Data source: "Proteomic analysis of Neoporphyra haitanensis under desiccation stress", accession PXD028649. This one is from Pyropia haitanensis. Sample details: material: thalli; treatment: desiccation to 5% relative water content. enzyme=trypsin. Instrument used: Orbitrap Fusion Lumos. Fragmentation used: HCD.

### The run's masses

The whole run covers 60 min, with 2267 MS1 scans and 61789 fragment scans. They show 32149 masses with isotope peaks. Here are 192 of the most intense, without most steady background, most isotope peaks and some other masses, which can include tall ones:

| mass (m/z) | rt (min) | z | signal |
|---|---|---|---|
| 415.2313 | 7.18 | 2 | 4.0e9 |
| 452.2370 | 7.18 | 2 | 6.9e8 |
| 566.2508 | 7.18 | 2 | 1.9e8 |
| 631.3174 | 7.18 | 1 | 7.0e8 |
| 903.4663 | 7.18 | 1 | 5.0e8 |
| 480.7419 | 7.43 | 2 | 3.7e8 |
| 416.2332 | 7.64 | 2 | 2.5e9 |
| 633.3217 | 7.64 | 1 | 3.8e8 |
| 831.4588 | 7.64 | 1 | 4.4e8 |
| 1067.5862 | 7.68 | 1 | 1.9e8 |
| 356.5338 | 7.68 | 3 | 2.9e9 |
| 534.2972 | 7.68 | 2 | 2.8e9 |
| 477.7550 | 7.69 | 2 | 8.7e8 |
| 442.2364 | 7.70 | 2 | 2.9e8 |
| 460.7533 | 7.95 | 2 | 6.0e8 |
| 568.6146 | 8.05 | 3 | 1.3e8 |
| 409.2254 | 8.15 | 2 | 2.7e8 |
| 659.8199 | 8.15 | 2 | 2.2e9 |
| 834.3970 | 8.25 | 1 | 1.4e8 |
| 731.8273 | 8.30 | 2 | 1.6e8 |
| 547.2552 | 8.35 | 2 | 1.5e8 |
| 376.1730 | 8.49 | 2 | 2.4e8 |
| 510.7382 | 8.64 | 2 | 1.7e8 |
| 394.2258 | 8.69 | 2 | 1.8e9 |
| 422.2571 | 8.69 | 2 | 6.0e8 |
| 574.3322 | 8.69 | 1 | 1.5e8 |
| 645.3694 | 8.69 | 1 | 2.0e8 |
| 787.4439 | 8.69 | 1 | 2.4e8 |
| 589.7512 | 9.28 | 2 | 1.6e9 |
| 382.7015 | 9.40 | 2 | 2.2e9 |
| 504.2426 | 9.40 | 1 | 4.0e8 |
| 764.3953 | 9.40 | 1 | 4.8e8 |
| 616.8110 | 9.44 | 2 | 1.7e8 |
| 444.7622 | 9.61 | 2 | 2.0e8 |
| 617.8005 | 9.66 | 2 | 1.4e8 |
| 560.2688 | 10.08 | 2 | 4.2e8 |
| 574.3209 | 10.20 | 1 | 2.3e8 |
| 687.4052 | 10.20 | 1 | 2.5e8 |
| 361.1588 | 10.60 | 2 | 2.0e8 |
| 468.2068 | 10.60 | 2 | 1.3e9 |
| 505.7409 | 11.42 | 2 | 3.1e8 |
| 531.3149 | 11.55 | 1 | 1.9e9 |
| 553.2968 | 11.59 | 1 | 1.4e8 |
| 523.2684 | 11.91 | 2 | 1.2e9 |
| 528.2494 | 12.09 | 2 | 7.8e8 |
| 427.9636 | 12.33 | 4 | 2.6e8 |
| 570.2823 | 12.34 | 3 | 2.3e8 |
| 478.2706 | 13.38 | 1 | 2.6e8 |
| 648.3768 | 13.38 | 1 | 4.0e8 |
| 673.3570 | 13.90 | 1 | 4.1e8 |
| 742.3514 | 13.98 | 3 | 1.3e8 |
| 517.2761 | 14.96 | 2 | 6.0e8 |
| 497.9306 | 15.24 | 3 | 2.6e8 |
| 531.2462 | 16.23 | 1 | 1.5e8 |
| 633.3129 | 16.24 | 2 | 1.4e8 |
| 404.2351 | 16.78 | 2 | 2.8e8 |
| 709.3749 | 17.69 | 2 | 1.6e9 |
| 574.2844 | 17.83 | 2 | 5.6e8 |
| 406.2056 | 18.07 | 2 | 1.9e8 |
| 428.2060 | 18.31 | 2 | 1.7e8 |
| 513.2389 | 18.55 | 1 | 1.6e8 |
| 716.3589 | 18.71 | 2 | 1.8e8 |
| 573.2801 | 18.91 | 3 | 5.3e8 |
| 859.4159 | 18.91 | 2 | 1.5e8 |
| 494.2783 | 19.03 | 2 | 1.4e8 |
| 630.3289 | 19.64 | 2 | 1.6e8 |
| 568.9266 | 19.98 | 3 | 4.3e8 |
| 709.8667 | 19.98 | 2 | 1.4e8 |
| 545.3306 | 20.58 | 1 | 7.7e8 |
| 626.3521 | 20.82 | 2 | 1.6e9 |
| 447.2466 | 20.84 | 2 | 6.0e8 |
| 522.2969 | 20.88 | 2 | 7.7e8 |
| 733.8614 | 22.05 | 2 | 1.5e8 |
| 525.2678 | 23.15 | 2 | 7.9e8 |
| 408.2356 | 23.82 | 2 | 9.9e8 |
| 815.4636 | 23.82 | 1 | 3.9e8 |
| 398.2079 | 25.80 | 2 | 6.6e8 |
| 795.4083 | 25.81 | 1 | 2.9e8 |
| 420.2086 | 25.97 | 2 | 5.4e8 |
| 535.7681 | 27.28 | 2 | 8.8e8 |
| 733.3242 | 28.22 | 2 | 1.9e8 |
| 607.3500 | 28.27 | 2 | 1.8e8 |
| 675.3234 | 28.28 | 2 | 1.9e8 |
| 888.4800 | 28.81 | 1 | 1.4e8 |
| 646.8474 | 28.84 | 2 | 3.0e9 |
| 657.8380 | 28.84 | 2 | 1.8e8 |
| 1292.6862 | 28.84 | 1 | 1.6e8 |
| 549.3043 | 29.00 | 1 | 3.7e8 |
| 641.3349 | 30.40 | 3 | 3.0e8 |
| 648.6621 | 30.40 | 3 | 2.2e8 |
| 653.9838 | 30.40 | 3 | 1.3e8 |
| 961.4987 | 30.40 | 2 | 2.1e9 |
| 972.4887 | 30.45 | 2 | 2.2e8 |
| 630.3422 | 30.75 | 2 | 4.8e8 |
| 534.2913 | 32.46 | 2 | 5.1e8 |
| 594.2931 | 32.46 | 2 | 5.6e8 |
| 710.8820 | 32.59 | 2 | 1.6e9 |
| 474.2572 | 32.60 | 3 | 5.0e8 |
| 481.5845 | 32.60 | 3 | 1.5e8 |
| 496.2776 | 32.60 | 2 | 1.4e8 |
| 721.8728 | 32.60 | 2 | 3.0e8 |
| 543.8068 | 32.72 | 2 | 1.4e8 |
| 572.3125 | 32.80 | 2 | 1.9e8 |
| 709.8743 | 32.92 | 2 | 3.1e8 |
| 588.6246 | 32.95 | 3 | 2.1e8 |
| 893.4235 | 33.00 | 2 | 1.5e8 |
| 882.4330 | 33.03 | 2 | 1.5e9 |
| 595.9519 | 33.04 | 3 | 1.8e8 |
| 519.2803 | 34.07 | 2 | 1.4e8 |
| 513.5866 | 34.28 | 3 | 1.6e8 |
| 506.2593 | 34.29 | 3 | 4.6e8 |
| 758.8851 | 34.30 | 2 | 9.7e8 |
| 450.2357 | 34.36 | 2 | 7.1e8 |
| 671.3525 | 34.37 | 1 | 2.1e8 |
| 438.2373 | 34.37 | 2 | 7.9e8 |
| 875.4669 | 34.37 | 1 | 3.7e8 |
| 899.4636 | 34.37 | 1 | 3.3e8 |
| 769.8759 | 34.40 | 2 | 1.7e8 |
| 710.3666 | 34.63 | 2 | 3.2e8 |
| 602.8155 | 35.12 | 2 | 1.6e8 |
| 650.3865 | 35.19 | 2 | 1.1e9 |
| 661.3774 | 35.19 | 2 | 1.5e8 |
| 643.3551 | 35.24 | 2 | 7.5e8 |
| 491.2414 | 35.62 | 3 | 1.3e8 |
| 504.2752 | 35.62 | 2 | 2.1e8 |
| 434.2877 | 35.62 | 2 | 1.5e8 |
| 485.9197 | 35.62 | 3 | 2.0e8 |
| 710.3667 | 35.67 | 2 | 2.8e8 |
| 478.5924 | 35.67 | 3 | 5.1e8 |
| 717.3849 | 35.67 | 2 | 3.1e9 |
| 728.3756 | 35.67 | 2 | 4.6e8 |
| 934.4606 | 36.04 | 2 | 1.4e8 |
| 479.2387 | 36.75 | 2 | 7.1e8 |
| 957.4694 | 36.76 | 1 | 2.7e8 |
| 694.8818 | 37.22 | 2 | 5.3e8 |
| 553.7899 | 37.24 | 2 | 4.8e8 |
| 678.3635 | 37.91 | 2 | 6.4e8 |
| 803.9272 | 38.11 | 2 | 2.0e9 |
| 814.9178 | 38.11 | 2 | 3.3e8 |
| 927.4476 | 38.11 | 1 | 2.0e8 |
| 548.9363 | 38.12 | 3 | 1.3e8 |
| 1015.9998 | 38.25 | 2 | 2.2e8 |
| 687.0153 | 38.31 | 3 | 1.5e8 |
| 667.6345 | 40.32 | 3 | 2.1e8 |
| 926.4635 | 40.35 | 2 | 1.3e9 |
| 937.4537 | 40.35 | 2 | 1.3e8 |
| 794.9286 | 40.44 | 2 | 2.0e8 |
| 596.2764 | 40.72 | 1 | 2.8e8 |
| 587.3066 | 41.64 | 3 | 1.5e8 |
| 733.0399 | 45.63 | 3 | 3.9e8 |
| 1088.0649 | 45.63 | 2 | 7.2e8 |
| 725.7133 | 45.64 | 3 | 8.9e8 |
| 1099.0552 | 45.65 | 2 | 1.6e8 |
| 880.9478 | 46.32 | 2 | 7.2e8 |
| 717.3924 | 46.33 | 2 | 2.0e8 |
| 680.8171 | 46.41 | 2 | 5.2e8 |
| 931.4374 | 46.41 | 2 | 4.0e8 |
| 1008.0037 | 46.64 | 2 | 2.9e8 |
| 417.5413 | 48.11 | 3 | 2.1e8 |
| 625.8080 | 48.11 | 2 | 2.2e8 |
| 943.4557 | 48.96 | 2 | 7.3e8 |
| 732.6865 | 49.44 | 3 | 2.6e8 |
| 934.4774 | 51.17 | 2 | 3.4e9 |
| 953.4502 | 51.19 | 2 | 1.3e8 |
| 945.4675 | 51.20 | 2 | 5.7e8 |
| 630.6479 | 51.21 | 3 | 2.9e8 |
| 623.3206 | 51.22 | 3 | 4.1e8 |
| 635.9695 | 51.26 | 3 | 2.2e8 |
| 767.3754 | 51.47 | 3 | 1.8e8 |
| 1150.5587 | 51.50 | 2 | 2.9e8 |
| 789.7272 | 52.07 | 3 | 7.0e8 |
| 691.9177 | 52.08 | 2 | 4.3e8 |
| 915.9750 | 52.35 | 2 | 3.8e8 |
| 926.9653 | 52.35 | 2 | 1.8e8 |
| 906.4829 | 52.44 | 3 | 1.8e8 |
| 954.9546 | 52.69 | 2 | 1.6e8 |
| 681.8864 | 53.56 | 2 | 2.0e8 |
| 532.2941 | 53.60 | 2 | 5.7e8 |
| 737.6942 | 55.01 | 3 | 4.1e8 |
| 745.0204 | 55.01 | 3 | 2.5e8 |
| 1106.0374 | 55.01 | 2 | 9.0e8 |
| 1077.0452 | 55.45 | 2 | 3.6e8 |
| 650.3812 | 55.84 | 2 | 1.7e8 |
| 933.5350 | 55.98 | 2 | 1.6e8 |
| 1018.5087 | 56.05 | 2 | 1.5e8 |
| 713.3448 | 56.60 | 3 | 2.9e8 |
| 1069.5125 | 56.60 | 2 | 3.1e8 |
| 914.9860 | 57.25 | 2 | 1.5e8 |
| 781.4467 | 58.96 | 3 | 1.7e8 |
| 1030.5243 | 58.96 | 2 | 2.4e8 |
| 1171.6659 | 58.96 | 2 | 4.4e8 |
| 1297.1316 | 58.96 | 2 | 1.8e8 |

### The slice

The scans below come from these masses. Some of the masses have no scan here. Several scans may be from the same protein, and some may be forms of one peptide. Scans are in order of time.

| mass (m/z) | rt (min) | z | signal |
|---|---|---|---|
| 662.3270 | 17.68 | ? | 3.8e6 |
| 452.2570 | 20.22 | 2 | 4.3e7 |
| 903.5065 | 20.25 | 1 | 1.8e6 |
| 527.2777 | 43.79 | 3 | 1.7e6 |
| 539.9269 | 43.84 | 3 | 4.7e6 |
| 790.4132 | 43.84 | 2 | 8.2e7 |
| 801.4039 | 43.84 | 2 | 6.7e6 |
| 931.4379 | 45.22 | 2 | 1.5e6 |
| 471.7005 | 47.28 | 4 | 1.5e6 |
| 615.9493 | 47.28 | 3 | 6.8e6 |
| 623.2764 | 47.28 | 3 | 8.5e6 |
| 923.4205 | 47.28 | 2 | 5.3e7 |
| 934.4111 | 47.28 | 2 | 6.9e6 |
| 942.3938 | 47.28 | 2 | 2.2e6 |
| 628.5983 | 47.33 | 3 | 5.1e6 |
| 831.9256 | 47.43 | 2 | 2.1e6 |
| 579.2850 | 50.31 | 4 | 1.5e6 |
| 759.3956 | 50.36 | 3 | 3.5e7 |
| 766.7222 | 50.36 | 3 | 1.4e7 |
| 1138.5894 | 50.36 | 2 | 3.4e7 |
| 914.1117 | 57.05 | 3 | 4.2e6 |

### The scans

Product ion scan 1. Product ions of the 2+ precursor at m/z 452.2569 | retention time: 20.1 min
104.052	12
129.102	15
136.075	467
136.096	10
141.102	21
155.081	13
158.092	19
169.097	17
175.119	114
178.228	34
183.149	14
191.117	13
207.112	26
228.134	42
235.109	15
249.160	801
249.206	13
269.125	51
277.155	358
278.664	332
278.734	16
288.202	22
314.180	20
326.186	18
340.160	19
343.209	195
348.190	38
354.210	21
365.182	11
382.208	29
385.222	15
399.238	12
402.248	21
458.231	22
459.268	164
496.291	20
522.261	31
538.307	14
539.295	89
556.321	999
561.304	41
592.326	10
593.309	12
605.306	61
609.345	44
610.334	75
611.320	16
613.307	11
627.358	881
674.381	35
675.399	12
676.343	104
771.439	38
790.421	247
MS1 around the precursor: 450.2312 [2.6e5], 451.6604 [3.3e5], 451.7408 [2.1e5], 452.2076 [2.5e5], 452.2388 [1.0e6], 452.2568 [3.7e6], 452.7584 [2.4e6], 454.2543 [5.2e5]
Assignment: LYAPGNLR
Est. probability: 0.99
From: Uncharacterized protein (I4F81_012594, A0ACC3CJY5, Pyropia yezoensis)
Explained peaks: {"imm Y": 136.075, "AP-CO internal": 141.102, "PG internal": 155.081, "y1-NH3": 158.092, "AP internal": 169.097, "y1": 175.119, "YA-CO internal": 207.112, "NL internal": 228.134, "YA internal": 235.109, "a2": 249.160, "PGN internal": 269.125, "b2": 277.155, "y5(2+)": 278.664, "y2": 288.202, "y6(2+)": 314.180, "APGN internal": 340.160, "b3": 348.190, "PGNL internal": 382.208, "y3-NH3": 385.222, "y3": 402.248, "y4": 459.268, "y5-NH3": 539.295, "y5": 556.321, "y6-NH3": 610.334, "y6": 627.358, "y7": 790.421}

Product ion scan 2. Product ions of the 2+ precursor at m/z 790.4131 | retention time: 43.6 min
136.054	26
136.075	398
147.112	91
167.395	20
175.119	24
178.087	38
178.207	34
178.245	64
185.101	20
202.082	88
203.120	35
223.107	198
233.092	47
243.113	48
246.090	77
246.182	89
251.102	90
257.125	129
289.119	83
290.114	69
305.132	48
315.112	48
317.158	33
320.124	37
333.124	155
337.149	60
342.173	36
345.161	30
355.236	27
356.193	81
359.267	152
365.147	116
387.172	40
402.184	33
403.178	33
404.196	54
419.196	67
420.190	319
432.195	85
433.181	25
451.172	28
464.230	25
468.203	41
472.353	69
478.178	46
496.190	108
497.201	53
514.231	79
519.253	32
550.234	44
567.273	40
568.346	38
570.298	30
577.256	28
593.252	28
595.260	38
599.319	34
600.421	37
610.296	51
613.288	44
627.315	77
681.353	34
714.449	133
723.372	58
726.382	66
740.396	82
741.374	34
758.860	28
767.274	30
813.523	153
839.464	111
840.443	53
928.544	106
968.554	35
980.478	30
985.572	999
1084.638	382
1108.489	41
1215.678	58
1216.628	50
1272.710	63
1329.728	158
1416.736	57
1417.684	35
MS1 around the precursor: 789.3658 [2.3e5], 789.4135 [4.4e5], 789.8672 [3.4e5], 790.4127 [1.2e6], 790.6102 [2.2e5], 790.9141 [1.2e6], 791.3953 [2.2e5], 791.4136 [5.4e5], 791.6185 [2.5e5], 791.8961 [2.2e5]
Assignment: YSGGMVGDVNQILVK
Est. probability: 0.99
From: Uncharacterized protein (I4F81_012594, A0ACC3CJY5, Pyropia yezoensis)
Explained peaks: {"imm Y": 136.075, "y1": 147.112, "SGG internal": 202.082, "a2": 223.107, "b2-H2O": 233.092, "GGM internal": 246.090, "y2": 246.182, "b2": 251.102, "b3-H2O": 290.114, "SGGM internal": 333.124, "a4": 337.149, "GGMV internal": 345.161, "QIL internal": 355.236, "NQI internal": 356.193, "y3": 359.267, "b4": 365.147, "y4": 472.353, "b5-H2O": 478.178, "b5": 496.190, "b6": 595.260, "y6": 714.449, "y7": 813.523, "y8": 928.544, "y9-NH3": 968.554, "y9": 985.572, "y10": 1084.638, "b11": 1108.489, "y11": 1215.678, "y12": 1272.710, "y13": 1329.728, "y14": 1416.736}

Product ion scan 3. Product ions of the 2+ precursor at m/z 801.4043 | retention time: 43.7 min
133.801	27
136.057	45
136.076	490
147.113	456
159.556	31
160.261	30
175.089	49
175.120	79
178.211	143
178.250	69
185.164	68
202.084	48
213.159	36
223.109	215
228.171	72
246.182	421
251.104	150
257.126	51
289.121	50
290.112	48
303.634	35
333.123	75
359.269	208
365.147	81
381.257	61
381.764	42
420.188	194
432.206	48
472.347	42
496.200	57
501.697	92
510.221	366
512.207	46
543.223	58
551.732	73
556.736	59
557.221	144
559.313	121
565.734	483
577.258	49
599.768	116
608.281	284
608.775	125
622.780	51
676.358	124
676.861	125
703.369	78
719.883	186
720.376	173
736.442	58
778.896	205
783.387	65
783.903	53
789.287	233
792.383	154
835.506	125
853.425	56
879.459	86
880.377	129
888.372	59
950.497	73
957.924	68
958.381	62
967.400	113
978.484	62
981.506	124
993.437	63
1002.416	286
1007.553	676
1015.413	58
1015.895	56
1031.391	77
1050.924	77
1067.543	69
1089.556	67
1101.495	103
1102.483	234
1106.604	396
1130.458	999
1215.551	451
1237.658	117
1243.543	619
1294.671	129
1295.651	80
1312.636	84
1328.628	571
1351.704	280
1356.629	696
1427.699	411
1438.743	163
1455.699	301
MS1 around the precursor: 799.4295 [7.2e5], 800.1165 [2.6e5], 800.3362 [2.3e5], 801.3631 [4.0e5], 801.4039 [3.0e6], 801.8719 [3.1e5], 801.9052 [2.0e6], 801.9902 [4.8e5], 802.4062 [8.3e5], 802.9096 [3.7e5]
Compared with scan 2, this peptide measures about 21.98 Da heavier. Recurring here: that scan's b2, b4, y1, y2, y3 and y4. Moved by the same mass: scan 2's b11 to 1130.458, y9 to 1007.553, y11 to 1237.658, y12 to 1294.671, y13 to 1351.704.
Assignment: YSGGMVGDVNQILVK, carrying a sodium ion in place of a proton (+21.982 Da) at an undetermined site
Est. probability: 0.90
From: Uncharacterized protein (I4F81_012594, A0ACC3CJY5, Pyropia yezoensis)
Explained peaks: {"imm Y": 136.076, "y1": 147.113, "LV-CO internal": 185.164, "SGG internal": 202.084, "LV internal": 213.159, "a2": 223.109, "y2-H2O": 228.171, "y2": 246.182, "b2": 251.104, "b3-H2O": 290.112, "SGGM internal": 333.123, "y3": 359.269, "b4": 365.147, "y4": 472.347, "y13(2+)": 676.358, "y13(2+) M+1": 676.861, "y14(2+)": 719.883, "b8": 789.287, "y9": 1007.553, "b11": 1130.458, "a12": 1215.551, "y11": 1237.658, "b12": 1243.543, "y12": 1294.671, "a13": 1328.628, "y13": 1351.704, "b13": 1356.629, "a14": 1427.699, "y14": 1438.743, "b14": 1455.699}

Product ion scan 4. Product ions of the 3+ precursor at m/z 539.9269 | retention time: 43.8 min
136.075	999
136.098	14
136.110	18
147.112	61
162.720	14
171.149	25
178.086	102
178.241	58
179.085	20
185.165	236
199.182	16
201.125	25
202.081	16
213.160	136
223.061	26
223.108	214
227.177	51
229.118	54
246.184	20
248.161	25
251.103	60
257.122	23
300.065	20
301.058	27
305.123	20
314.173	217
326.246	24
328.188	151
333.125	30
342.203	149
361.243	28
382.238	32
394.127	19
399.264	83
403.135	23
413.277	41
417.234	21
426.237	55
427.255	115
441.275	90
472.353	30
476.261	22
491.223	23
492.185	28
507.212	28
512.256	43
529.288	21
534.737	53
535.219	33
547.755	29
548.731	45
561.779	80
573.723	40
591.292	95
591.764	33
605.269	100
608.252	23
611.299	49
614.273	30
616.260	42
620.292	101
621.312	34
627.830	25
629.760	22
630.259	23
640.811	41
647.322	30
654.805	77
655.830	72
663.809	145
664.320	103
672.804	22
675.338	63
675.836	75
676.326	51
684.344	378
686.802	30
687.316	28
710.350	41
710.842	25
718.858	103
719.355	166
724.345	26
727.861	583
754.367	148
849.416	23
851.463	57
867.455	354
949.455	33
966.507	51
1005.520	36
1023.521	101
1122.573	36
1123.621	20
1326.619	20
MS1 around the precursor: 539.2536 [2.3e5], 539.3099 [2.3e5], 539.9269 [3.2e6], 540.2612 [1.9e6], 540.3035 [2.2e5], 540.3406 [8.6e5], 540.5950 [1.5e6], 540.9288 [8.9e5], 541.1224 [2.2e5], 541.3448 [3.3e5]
Assignment: none found

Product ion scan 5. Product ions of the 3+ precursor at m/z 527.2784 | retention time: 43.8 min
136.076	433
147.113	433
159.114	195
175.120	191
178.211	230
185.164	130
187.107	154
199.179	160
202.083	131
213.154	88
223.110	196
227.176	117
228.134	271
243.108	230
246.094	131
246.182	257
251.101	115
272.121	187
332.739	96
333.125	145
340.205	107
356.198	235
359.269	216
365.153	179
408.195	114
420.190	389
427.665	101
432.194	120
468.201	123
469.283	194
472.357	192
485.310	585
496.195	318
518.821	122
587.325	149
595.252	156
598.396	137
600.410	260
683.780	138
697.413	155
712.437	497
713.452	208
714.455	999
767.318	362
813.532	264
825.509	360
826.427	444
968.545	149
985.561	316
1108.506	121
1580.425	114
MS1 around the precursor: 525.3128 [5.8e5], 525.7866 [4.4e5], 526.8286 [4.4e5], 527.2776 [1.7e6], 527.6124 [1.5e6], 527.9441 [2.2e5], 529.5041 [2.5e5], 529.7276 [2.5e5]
The same neutral mass as scan 2, in a different charge state and at about the same time. Shared peaks include that scan's b6, y1, y2, y3, y4, y6, y7 and y9.
Assignment: YSGGMVGDVNQILVK
Est. probability: 0.99
From: Uncharacterized protein (I4F81_012594, A0ACC3CJY5, Pyropia yezoensis)
Explained peaks: {"imm Y": 136.076, "y1": 147.113, "SGG internal": 202.083, "a2": 223.110, "IL internal": 227.176, "NQ internal": 243.108, "GGM internal": 246.094, "y2": 246.182, "b2": 251.101, "SGGM internal": 333.125, "NQI internal": 356.198, "y3": 359.269, "y4": 472.357, "b5": 496.195, "b6": 595.252, "y5": 600.410, "y6-NH3": 697.413, "y6": 714.455, "b8": 767.318, "y7": 813.532, "y9-NH3": 968.545, "y9": 985.561}

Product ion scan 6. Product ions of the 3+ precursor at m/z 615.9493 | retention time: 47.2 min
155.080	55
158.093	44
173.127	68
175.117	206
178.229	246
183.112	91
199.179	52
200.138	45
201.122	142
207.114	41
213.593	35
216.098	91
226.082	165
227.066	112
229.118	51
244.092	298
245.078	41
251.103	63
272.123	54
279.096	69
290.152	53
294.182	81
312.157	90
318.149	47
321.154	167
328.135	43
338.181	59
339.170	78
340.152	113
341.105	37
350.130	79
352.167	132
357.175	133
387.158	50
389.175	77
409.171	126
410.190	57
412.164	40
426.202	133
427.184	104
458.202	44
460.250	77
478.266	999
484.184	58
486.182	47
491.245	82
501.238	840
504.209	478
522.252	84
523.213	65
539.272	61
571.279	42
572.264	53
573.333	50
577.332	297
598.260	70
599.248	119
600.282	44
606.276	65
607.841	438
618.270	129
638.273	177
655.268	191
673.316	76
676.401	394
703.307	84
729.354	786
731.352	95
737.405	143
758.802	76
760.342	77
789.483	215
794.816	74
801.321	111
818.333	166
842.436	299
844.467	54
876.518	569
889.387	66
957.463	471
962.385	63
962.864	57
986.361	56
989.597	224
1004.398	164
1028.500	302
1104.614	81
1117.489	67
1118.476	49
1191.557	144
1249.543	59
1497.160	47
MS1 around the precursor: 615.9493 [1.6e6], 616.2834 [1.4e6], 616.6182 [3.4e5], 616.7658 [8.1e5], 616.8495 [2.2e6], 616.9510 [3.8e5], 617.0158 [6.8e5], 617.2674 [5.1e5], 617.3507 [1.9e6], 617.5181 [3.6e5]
Assignment: AAEDNPGYADLIDYYR
Est. probability: 0.99
From: Uncharacterized protein (I4F81_012594, A0ACC3CJY5, Pyropia yezoensis)
Explained peaks: {"y1-NH3": 158.093, "y1": 175.117, "b3": 272.123, "y2-NH3": 321.154, "y2": 338.181, "b4": 387.158, "y3": 501.238, "PGYAD internal": 504.209, "y4-H2O": 598.260, "y4-NH3": 599.248, "b7": 655.268, "y11(2+)": 673.316, "y5": 729.354, "b8": 818.333, "y6": 842.436, "y7": 957.463, "b10": 1004.398, "y8": 1028.500, "b11": 1117.489, "y9": 1191.557}
Probably co-isolated: QDISIVVPSFK/2 at m/z 616.85, with b2 244.092, y2 294.182, b3 357.175, y4 478.266, y5 577.332, y6 676.401, y7 789.483, y8 876.518, y9 989.597

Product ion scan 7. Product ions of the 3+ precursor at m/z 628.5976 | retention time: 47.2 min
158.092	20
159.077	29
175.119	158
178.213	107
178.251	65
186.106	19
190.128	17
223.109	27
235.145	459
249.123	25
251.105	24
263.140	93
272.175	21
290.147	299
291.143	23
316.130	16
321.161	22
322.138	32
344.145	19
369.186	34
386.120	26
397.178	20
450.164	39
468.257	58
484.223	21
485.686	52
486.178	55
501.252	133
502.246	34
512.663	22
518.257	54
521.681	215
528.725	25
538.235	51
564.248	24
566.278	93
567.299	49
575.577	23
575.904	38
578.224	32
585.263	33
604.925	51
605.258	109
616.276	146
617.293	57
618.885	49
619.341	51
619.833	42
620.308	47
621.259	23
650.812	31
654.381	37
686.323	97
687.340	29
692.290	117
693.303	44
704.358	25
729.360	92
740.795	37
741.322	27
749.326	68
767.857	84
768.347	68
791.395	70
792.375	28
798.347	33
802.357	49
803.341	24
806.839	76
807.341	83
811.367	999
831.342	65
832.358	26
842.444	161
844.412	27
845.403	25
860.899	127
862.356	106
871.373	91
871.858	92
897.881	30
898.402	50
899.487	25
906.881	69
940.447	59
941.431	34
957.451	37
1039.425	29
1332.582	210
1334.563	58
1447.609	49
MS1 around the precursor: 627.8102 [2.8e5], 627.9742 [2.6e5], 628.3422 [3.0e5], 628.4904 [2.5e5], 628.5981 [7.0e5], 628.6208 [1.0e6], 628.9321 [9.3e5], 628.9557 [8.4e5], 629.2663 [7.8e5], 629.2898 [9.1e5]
Relative to scan 6, this peptide measures about 37.94 Da heavier. The peaks in common include that scan's y1, y5 and y6.
Assignment: AAEDNPGYADLIDYYR, carrying a calcium ion in place of two protons (+37.947 Da) at an undetermined site
Est. probability: 0.90
From: Uncharacterized protein (I4F81_012594, A0ACC3CJY5, Pyropia yezoensis)
Explained peaks: {"y1-NH3": 158.092, "y1": 175.119, "y2-NH3": 321.161, "y3-NH3": 484.223, "y3": 501.252, "y15(3+)": 604.925, "y15(3+) M+1": 605.258, "y4": 616.276, "y5": 729.360, "y12(2+)": 749.326, "y13(2+)": 806.839, "y13(2+) M+1": 807.341, "y6": 842.444, "y14-H2O(2+)": 862.356, "b9-H2O": 871.373, "y15-H2O(2+)": 897.881, "y15(2+)": 906.881}

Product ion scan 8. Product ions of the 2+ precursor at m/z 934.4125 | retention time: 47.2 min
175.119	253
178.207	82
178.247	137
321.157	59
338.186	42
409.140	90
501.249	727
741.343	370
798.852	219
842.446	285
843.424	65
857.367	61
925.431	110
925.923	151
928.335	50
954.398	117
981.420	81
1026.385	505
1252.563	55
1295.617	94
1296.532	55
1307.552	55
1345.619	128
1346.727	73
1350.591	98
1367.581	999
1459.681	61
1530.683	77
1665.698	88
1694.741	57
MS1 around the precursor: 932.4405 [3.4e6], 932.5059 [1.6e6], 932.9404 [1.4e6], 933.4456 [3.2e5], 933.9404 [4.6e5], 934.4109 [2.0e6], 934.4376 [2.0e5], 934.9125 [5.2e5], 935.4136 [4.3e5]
Assignment: AAEDNPGYADLIDYYR and a sodium ion in place of a proton (+21.982 Da), position not fixed by the fragments
Est. probability: 0.40
From: Uncharacterized protein (I4F81_012594, A0ACC3CJY5, Pyropia yezoensis), if the peptide is right
Explained peaks: {"y1": 175.119, "y2-NH3": 321.157, "y2": 338.186, "b4": 409.140, "y3": 501.249, "y6": 842.446, "b10": 1026.385, "b12": 1252.563, "y11": 1345.619, "b13": 1367.581, "y12": 1459.681}

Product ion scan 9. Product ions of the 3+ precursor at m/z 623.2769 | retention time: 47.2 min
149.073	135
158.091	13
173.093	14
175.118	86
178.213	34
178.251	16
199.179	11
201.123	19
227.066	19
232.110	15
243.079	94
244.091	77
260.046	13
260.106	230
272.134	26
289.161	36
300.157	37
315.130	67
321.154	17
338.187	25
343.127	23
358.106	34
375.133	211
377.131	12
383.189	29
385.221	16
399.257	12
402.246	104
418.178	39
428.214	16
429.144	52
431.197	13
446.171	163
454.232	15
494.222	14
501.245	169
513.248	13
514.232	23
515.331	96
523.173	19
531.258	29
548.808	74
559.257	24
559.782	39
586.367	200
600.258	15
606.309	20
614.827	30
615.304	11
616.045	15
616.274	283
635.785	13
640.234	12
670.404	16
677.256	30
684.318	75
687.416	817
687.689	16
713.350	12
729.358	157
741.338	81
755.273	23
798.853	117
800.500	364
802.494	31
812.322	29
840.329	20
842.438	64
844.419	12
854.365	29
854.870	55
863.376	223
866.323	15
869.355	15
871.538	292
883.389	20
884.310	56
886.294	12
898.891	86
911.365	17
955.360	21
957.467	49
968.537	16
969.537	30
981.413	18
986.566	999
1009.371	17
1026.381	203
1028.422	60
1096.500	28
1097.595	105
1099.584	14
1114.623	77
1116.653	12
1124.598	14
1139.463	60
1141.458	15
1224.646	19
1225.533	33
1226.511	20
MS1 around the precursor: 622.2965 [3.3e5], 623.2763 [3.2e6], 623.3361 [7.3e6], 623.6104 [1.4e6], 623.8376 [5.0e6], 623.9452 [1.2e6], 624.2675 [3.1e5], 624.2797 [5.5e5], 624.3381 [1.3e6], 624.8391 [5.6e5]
Assignment: unidentified

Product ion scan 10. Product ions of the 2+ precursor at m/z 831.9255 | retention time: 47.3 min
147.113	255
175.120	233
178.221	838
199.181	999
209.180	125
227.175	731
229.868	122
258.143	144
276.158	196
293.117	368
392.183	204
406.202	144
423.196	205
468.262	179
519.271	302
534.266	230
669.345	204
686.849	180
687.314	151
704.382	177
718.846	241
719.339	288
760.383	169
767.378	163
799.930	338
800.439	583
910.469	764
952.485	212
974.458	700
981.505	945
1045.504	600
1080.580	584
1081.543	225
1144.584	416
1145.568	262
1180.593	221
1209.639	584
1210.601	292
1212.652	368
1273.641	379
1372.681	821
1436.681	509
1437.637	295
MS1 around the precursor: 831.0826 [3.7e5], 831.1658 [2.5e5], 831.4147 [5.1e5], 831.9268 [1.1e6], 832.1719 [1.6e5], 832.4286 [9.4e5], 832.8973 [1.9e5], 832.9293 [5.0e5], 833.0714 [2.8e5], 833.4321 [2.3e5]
Assignment: unknown

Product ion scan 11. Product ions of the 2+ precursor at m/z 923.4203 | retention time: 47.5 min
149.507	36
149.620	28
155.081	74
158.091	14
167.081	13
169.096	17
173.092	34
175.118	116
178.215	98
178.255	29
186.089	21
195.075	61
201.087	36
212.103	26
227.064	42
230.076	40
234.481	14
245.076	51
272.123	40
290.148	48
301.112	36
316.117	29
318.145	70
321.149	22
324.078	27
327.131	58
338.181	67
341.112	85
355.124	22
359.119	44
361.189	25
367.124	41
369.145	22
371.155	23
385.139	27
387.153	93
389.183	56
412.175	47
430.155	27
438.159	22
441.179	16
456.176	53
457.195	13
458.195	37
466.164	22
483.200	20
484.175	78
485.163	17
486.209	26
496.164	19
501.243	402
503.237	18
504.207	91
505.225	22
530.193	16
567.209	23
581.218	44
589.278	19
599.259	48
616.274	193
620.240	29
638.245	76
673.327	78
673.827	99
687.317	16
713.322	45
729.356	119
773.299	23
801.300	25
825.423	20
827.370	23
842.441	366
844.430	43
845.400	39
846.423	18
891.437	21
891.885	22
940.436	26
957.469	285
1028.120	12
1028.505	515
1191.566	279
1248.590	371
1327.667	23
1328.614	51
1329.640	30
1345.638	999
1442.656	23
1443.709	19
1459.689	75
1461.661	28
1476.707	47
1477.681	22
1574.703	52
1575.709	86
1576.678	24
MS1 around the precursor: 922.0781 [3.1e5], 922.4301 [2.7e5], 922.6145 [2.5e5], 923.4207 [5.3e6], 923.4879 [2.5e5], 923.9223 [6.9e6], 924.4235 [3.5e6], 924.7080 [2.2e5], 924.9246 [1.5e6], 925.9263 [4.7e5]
Same neutral mass as scan 6, at another charge and at about the same time. The peaks in common include that scan's y2, y3, y5, y6, y7, y8, y9 and y11(2+).
Assignment: AAEDNPGYADLIDYYR
Est. probability: 0.99
From: Uncharacterized protein (I4F81_012594, A0ACC3CJY5, Pyropia yezoensis)
Explained peaks: {"PG internal": 155.081, "y1-NH3": 158.091, "AE-CO internal": 173.092, "y1": 175.118, "AE internal": 201.087, "NP internal": 212.103, "ED-H2O internal": 227.064, "DN internal": 230.076, "ED internal": 245.076, "b3": 272.123, "AED internal": 316.117, "PGY internal": 318.145, "DNP internal": 327.131, "y2": 338.181, "EDN internal": 359.119, "b4-H2O": 369.145, "b4": 387.153, "PGYA internal": 389.183, "AEDN internal": 430.155, "b5-NH3": 484.175, "y3": 501.243, "PGYAD internal": 504.207, "b6-NH3": 581.218, "y4": 616.274, "b7-NH3": 638.245, "y11(2+)": 673.327, "y11(2+) M+1": 673.827, "y5": 729.356, "b8-NH3": 801.300, "y6-NH3": 825.423, "y6": 842.441, "y7-NH3": 940.436, "y7": 957.469, "y8": 1028.505, "y9": 1191.566, "y10": 1248.590, "y11-NH3": 1328.614, "y11": 1345.638, "y12-NH3": 1442.656, "y12": 1459.689, "y13": 1574.703, "y13 M+1": 1575.709}

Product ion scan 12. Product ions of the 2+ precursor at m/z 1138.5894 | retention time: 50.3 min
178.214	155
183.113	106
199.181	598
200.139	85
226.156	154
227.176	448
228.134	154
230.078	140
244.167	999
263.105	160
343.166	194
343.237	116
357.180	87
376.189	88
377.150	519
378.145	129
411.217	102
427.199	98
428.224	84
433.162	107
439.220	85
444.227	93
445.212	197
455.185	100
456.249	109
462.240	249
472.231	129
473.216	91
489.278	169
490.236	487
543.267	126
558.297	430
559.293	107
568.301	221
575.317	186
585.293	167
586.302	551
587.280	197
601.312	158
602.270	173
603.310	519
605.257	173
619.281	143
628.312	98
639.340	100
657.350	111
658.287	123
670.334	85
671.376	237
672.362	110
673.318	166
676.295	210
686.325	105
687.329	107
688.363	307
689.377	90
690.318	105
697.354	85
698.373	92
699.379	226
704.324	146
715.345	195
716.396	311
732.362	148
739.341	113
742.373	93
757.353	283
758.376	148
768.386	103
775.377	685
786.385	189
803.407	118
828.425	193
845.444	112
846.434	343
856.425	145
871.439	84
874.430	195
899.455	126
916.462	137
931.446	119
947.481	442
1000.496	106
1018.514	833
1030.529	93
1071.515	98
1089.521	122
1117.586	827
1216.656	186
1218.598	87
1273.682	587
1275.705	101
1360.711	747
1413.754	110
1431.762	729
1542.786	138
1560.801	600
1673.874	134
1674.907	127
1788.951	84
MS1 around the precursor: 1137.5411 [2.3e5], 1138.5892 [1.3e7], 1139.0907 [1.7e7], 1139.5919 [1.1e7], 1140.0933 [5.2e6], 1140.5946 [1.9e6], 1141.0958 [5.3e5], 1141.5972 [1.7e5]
Assignment: IIFDNLEASGVVATASSEEVPK
Est. probability: 0.99
From: Uncharacterized protein (I4F81_012594, A0ACC3CJY5, Pyropia yezoensis)
Explained peaks: {"a2": 199.181, "NL-CO internal": 200.139, "y2-H2O": 226.156, "b2": 227.176, "NL internal": 228.134, "DN internal": 230.078, "y2": 244.167, "FD internal": 263.105, "DNL internal": 343.166, "y3": 343.237, "NLE internal": 357.180, "IFD internal": 376.189, "FDN internal": 377.150, "SSEE internal": 433.162, "b4": 489.278, "IFDN internal": 490.236, "y11(2+)": 559.293, "b5-H2O": 585.293, "b5-NH3": 586.302, "y5": 601.312, "b5": 603.310, "y6-H2O": 670.334, "y6": 688.363, "b6-NH3": 699.379, "b6": 716.396, "y7-NH3": 758.376, "y7": 775.377, "b7-NH3": 828.425, "b7": 845.444, "y8": 846.434, "b8-NH3": 899.455, "b8": 916.462, "y9": 947.481, "y10-H2O": 1000.496, "y10": 1018.514, "y11": 1117.586, "y12": 1216.656, "y13": 1273.682, "y14": 1360.711, "b14-NH3": 1413.754, "y15": 1431.762, "y16-H2O": 1542.786, "y16": 1560.801, "y17": 1673.874}

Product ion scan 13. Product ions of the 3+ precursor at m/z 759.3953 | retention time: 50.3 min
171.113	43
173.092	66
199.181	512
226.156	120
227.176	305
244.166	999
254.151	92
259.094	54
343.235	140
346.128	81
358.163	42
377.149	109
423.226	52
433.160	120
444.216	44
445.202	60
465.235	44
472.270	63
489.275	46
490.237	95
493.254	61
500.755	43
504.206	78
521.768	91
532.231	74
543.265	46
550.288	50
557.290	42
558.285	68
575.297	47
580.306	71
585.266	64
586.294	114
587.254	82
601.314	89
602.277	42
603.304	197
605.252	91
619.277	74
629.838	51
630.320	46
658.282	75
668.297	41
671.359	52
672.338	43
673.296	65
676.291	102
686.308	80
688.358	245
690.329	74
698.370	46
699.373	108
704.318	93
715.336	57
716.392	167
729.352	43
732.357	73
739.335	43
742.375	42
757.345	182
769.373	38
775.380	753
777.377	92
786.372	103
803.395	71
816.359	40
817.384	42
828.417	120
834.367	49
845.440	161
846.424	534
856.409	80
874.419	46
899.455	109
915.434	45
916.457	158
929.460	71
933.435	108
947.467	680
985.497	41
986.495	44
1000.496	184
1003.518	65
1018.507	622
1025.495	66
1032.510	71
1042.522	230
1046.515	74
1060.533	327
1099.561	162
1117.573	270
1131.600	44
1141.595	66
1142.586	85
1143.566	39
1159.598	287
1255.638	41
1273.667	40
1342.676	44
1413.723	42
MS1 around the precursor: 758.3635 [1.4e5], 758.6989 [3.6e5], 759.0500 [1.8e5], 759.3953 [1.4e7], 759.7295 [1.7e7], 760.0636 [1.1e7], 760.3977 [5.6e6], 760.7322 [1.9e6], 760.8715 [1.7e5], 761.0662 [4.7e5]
Same neutral mass as scan 12, in a different charge state and at about the same time. Recurring here: scan 12's y5, y6, y7, y8, y9, y10, y11 and y13.
Assignment: IIFDNLEASGVVATASSEEVPK
Est. probability: 0.99
From: Uncharacterized protein (I4F81_012594, A0ACC3CJY5, Pyropia yezoensis)
Explained peaks: {"VA internal": 171.113, "AT internal": 173.092, "a2": 199.181, "y2-H2O": 226.156, "b2": 227.176, "y2": 244.166, "EE internal": 259.094, "y3": 343.235, "SEE internal": 346.128, "EEV internal": 358.163, "FDN internal": 377.149, "SSEE internal": 433.160, "y9-H2O(2+)": 465.235, "y4": 472.270, "b4": 489.275, "y10-H2O(2+)": 500.755, "y11-H2O(2+)": 550.288, "b5-NH3": 586.294, "y5": 601.314, "b5": 603.304, "y14-NH3(2+)": 672.338, "y6": 688.358, "b6-NH3": 699.373, "b6": 716.392, "y7": 775.380, "b7-NH3": 828.417, "b7": 845.440, "y8": 846.424, "b8-NH3": 899.455, "y9-H2O": 929.460, "y9": 947.467, "b9-H2O": 985.497, "b9-NH3": 986.495, "y10-H2O": 1000.496, "b9": 1003.518, "y10": 1018.507, "y20(2+)": 1025.495, "b10-H2O": 1042.522, "b10": 1060.533, "y11-H2O": 1099.561, "y11": 1117.573, "a11": 1131.600, "b11-H2O": 1141.595, "b11-NH3": 1142.586, "b11": 1159.598, "y13-H2O": 1255.638, "y13": 1273.667, "y14-H2O": 1342.676, "b14-NH3": 1413.723}

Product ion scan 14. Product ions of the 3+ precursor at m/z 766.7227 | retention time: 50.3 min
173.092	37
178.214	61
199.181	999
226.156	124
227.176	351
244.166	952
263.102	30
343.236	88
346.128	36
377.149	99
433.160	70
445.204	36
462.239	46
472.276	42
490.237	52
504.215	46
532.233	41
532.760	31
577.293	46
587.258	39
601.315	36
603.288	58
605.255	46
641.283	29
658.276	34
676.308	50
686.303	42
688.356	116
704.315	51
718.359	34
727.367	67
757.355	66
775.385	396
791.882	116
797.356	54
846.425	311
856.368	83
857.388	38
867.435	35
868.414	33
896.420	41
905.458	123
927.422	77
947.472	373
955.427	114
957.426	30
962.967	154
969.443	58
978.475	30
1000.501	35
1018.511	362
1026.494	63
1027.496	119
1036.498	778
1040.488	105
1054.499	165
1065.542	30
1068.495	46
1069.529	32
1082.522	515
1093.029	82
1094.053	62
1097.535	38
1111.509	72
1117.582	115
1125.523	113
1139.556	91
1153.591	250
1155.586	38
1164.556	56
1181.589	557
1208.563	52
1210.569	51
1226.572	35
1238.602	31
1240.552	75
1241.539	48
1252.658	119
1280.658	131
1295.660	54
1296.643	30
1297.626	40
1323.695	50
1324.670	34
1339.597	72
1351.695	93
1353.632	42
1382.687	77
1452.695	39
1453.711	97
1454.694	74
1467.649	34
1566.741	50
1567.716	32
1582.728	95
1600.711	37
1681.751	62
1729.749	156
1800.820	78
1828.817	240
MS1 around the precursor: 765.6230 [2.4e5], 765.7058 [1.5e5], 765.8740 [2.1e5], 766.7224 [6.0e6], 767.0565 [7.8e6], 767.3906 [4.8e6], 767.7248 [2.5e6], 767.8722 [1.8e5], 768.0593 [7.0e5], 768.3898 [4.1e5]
Assignment: unknown

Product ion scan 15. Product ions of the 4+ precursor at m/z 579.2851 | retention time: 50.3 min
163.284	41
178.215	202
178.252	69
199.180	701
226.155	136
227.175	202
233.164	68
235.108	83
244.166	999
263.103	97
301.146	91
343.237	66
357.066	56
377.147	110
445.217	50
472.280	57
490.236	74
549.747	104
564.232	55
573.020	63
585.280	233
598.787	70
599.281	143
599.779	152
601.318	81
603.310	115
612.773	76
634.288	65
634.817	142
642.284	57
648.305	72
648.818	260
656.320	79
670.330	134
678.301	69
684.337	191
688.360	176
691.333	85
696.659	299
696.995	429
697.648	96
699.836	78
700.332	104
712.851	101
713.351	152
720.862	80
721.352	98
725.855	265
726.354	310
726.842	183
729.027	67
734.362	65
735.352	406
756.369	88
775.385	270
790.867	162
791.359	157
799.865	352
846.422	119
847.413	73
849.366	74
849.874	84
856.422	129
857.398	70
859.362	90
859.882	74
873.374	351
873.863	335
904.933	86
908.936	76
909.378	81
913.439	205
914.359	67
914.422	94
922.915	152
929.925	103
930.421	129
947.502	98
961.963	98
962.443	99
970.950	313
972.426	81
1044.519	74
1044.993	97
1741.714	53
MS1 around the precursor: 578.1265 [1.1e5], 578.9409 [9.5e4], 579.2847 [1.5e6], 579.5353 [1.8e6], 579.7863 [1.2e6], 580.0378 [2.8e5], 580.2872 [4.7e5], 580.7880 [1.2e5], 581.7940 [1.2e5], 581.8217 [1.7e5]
Assignment: unassigned

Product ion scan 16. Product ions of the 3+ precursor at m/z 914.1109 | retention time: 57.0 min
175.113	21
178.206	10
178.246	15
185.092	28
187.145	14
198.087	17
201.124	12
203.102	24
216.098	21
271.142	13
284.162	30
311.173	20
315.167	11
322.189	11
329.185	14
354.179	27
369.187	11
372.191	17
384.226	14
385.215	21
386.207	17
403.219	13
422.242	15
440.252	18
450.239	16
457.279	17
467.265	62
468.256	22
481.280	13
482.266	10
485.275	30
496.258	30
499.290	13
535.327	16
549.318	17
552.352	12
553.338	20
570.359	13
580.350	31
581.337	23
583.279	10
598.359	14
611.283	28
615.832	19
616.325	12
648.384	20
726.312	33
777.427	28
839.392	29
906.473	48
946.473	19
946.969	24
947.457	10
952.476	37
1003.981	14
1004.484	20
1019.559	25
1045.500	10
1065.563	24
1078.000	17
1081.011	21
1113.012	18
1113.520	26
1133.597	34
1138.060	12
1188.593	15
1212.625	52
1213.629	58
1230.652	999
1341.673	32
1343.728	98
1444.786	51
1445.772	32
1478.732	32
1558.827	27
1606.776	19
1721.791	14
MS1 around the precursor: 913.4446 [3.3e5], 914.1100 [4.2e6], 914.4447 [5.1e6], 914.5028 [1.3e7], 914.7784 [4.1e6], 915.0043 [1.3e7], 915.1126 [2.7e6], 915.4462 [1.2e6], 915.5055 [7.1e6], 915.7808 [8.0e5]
Assignment: TTVTLAM(ox)DGVEGAHEFLLIDDFSSR
Est. probability: 0.99
From: Uncharacterized protein (I4F81_012594, A0ACC3CJY5, Pyropia yezoensis)
Explained peaks: {"b2-H2O": 185.092, "b2": 203.102, "b3-H2O": 284.162, "b4-H2O": 385.215, "b4": 403.219, "y4": 496.258, "y5": 611.283, "y6": 726.312, "y7": 839.392, "y17(2+)": 946.473, "y17(2+) M+1": 946.969, "y8": 952.476, "y18(2+)": 1003.981, "y18(2+) M+1": 1004.484, "y9": 1065.563, "y20-CH4SO(2+)": 1081.011, "y20(2+)": 1113.012, "y20(2+) M+1": 1113.520, "y10": 1212.625, "y10 M+1": 1213.629, "y11": 1341.673, "y12": 1478.732, "y14": 1606.776}
Probably co-isolated: IGVNTLPNIEEVNIFR/2 at m/z 914.50, with y2 322.189, b4 384.226, b5 485.275, y4 549.318, b6 598.359, y5 648.384, y6 777.427, y7 906.473, y8 1019.559, y9 1133.597, y10 1230.652, y11 1343.728, y12 1444.786, y13 1558.827

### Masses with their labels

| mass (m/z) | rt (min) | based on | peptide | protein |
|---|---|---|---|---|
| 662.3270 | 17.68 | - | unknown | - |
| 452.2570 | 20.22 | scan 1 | LYAPGNLR | Uncharacterized protein (A0ACC3CJY5) |
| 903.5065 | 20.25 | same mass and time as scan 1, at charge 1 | LYAPGNLR | Uncharacterized protein (A0ACC3CJY5) |
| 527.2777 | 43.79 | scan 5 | YSGGMVGDVNQILVK | Uncharacterized protein (A0ACC3CJY5) |
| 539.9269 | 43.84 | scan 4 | unknown | - |
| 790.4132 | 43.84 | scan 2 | YSGGMVGDVNQILVK | Uncharacterized protein (A0ACC3CJY5) |
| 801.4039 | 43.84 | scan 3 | YSGGMVGDVNQILVK + a sodium ion in place of a proton (+21.982 Da) (site open) | Uncharacterized protein (A0ACC3CJY5) |
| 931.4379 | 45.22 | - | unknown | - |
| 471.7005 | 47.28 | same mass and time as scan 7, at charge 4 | AAEDNPGYADLIDYYR + a calcium ion in place of two protons (+37.947 Da) (site open) | Uncharacterized protein (A0ACC3CJY5) |
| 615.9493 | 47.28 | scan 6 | AAEDNPGYADLIDYYR | Uncharacterized protein (A0ACC3CJY5) |
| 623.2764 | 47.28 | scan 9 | unknown | - |
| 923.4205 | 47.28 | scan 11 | AAEDNPGYADLIDYYR | Uncharacterized protein (A0ACC3CJY5) |
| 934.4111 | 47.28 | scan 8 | AAEDNPGYADLIDYYR with a sodium ion in place of a proton (+21.982 Da); the site is not settled (only a guess) | Uncharacterized protein (A0ACC3CJY5), if the peptide is right |
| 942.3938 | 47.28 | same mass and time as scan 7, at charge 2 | AAEDNPGYADLIDYYR plus a calcium ion in place of two protons (+37.947 Da), site not determined | Uncharacterized protein (A0ACC3CJY5) |
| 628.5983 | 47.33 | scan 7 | AAEDNPGYADLIDYYR and a calcium ion in place of two protons (+37.947 Da), position not fixed by the fragments | Uncharacterized protein (A0ACC3CJY5) |
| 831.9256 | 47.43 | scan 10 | unknown | - |
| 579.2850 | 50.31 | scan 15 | unknown | - |
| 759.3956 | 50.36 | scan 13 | IIFDNLEASGVVATASSEEVPK | Uncharacterized protein (A0ACC3CJY5) |
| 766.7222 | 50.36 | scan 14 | unknown | - |
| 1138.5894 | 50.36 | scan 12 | IIFDNLEASGVVATASSEEVPK | Uncharacterized protein (A0ACC3CJY5) |
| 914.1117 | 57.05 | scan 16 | TTVTLAM(ox)DGVEGAHEFLLIDDFSSR | Uncharacterized protein (A0ACC3CJY5) |

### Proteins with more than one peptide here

- Scans 1, 2, 3, 5, 6, 7, 11, 12, 13 and 16: 5 peptides of Uncharacterized protein (I4F81_012594, A0ACC3CJY5, Pyropia yezoensis). These scans cover residues 117-138, 199-223, 241-264 and 272-286 of its 373 residues. Scan 8 may belong here too.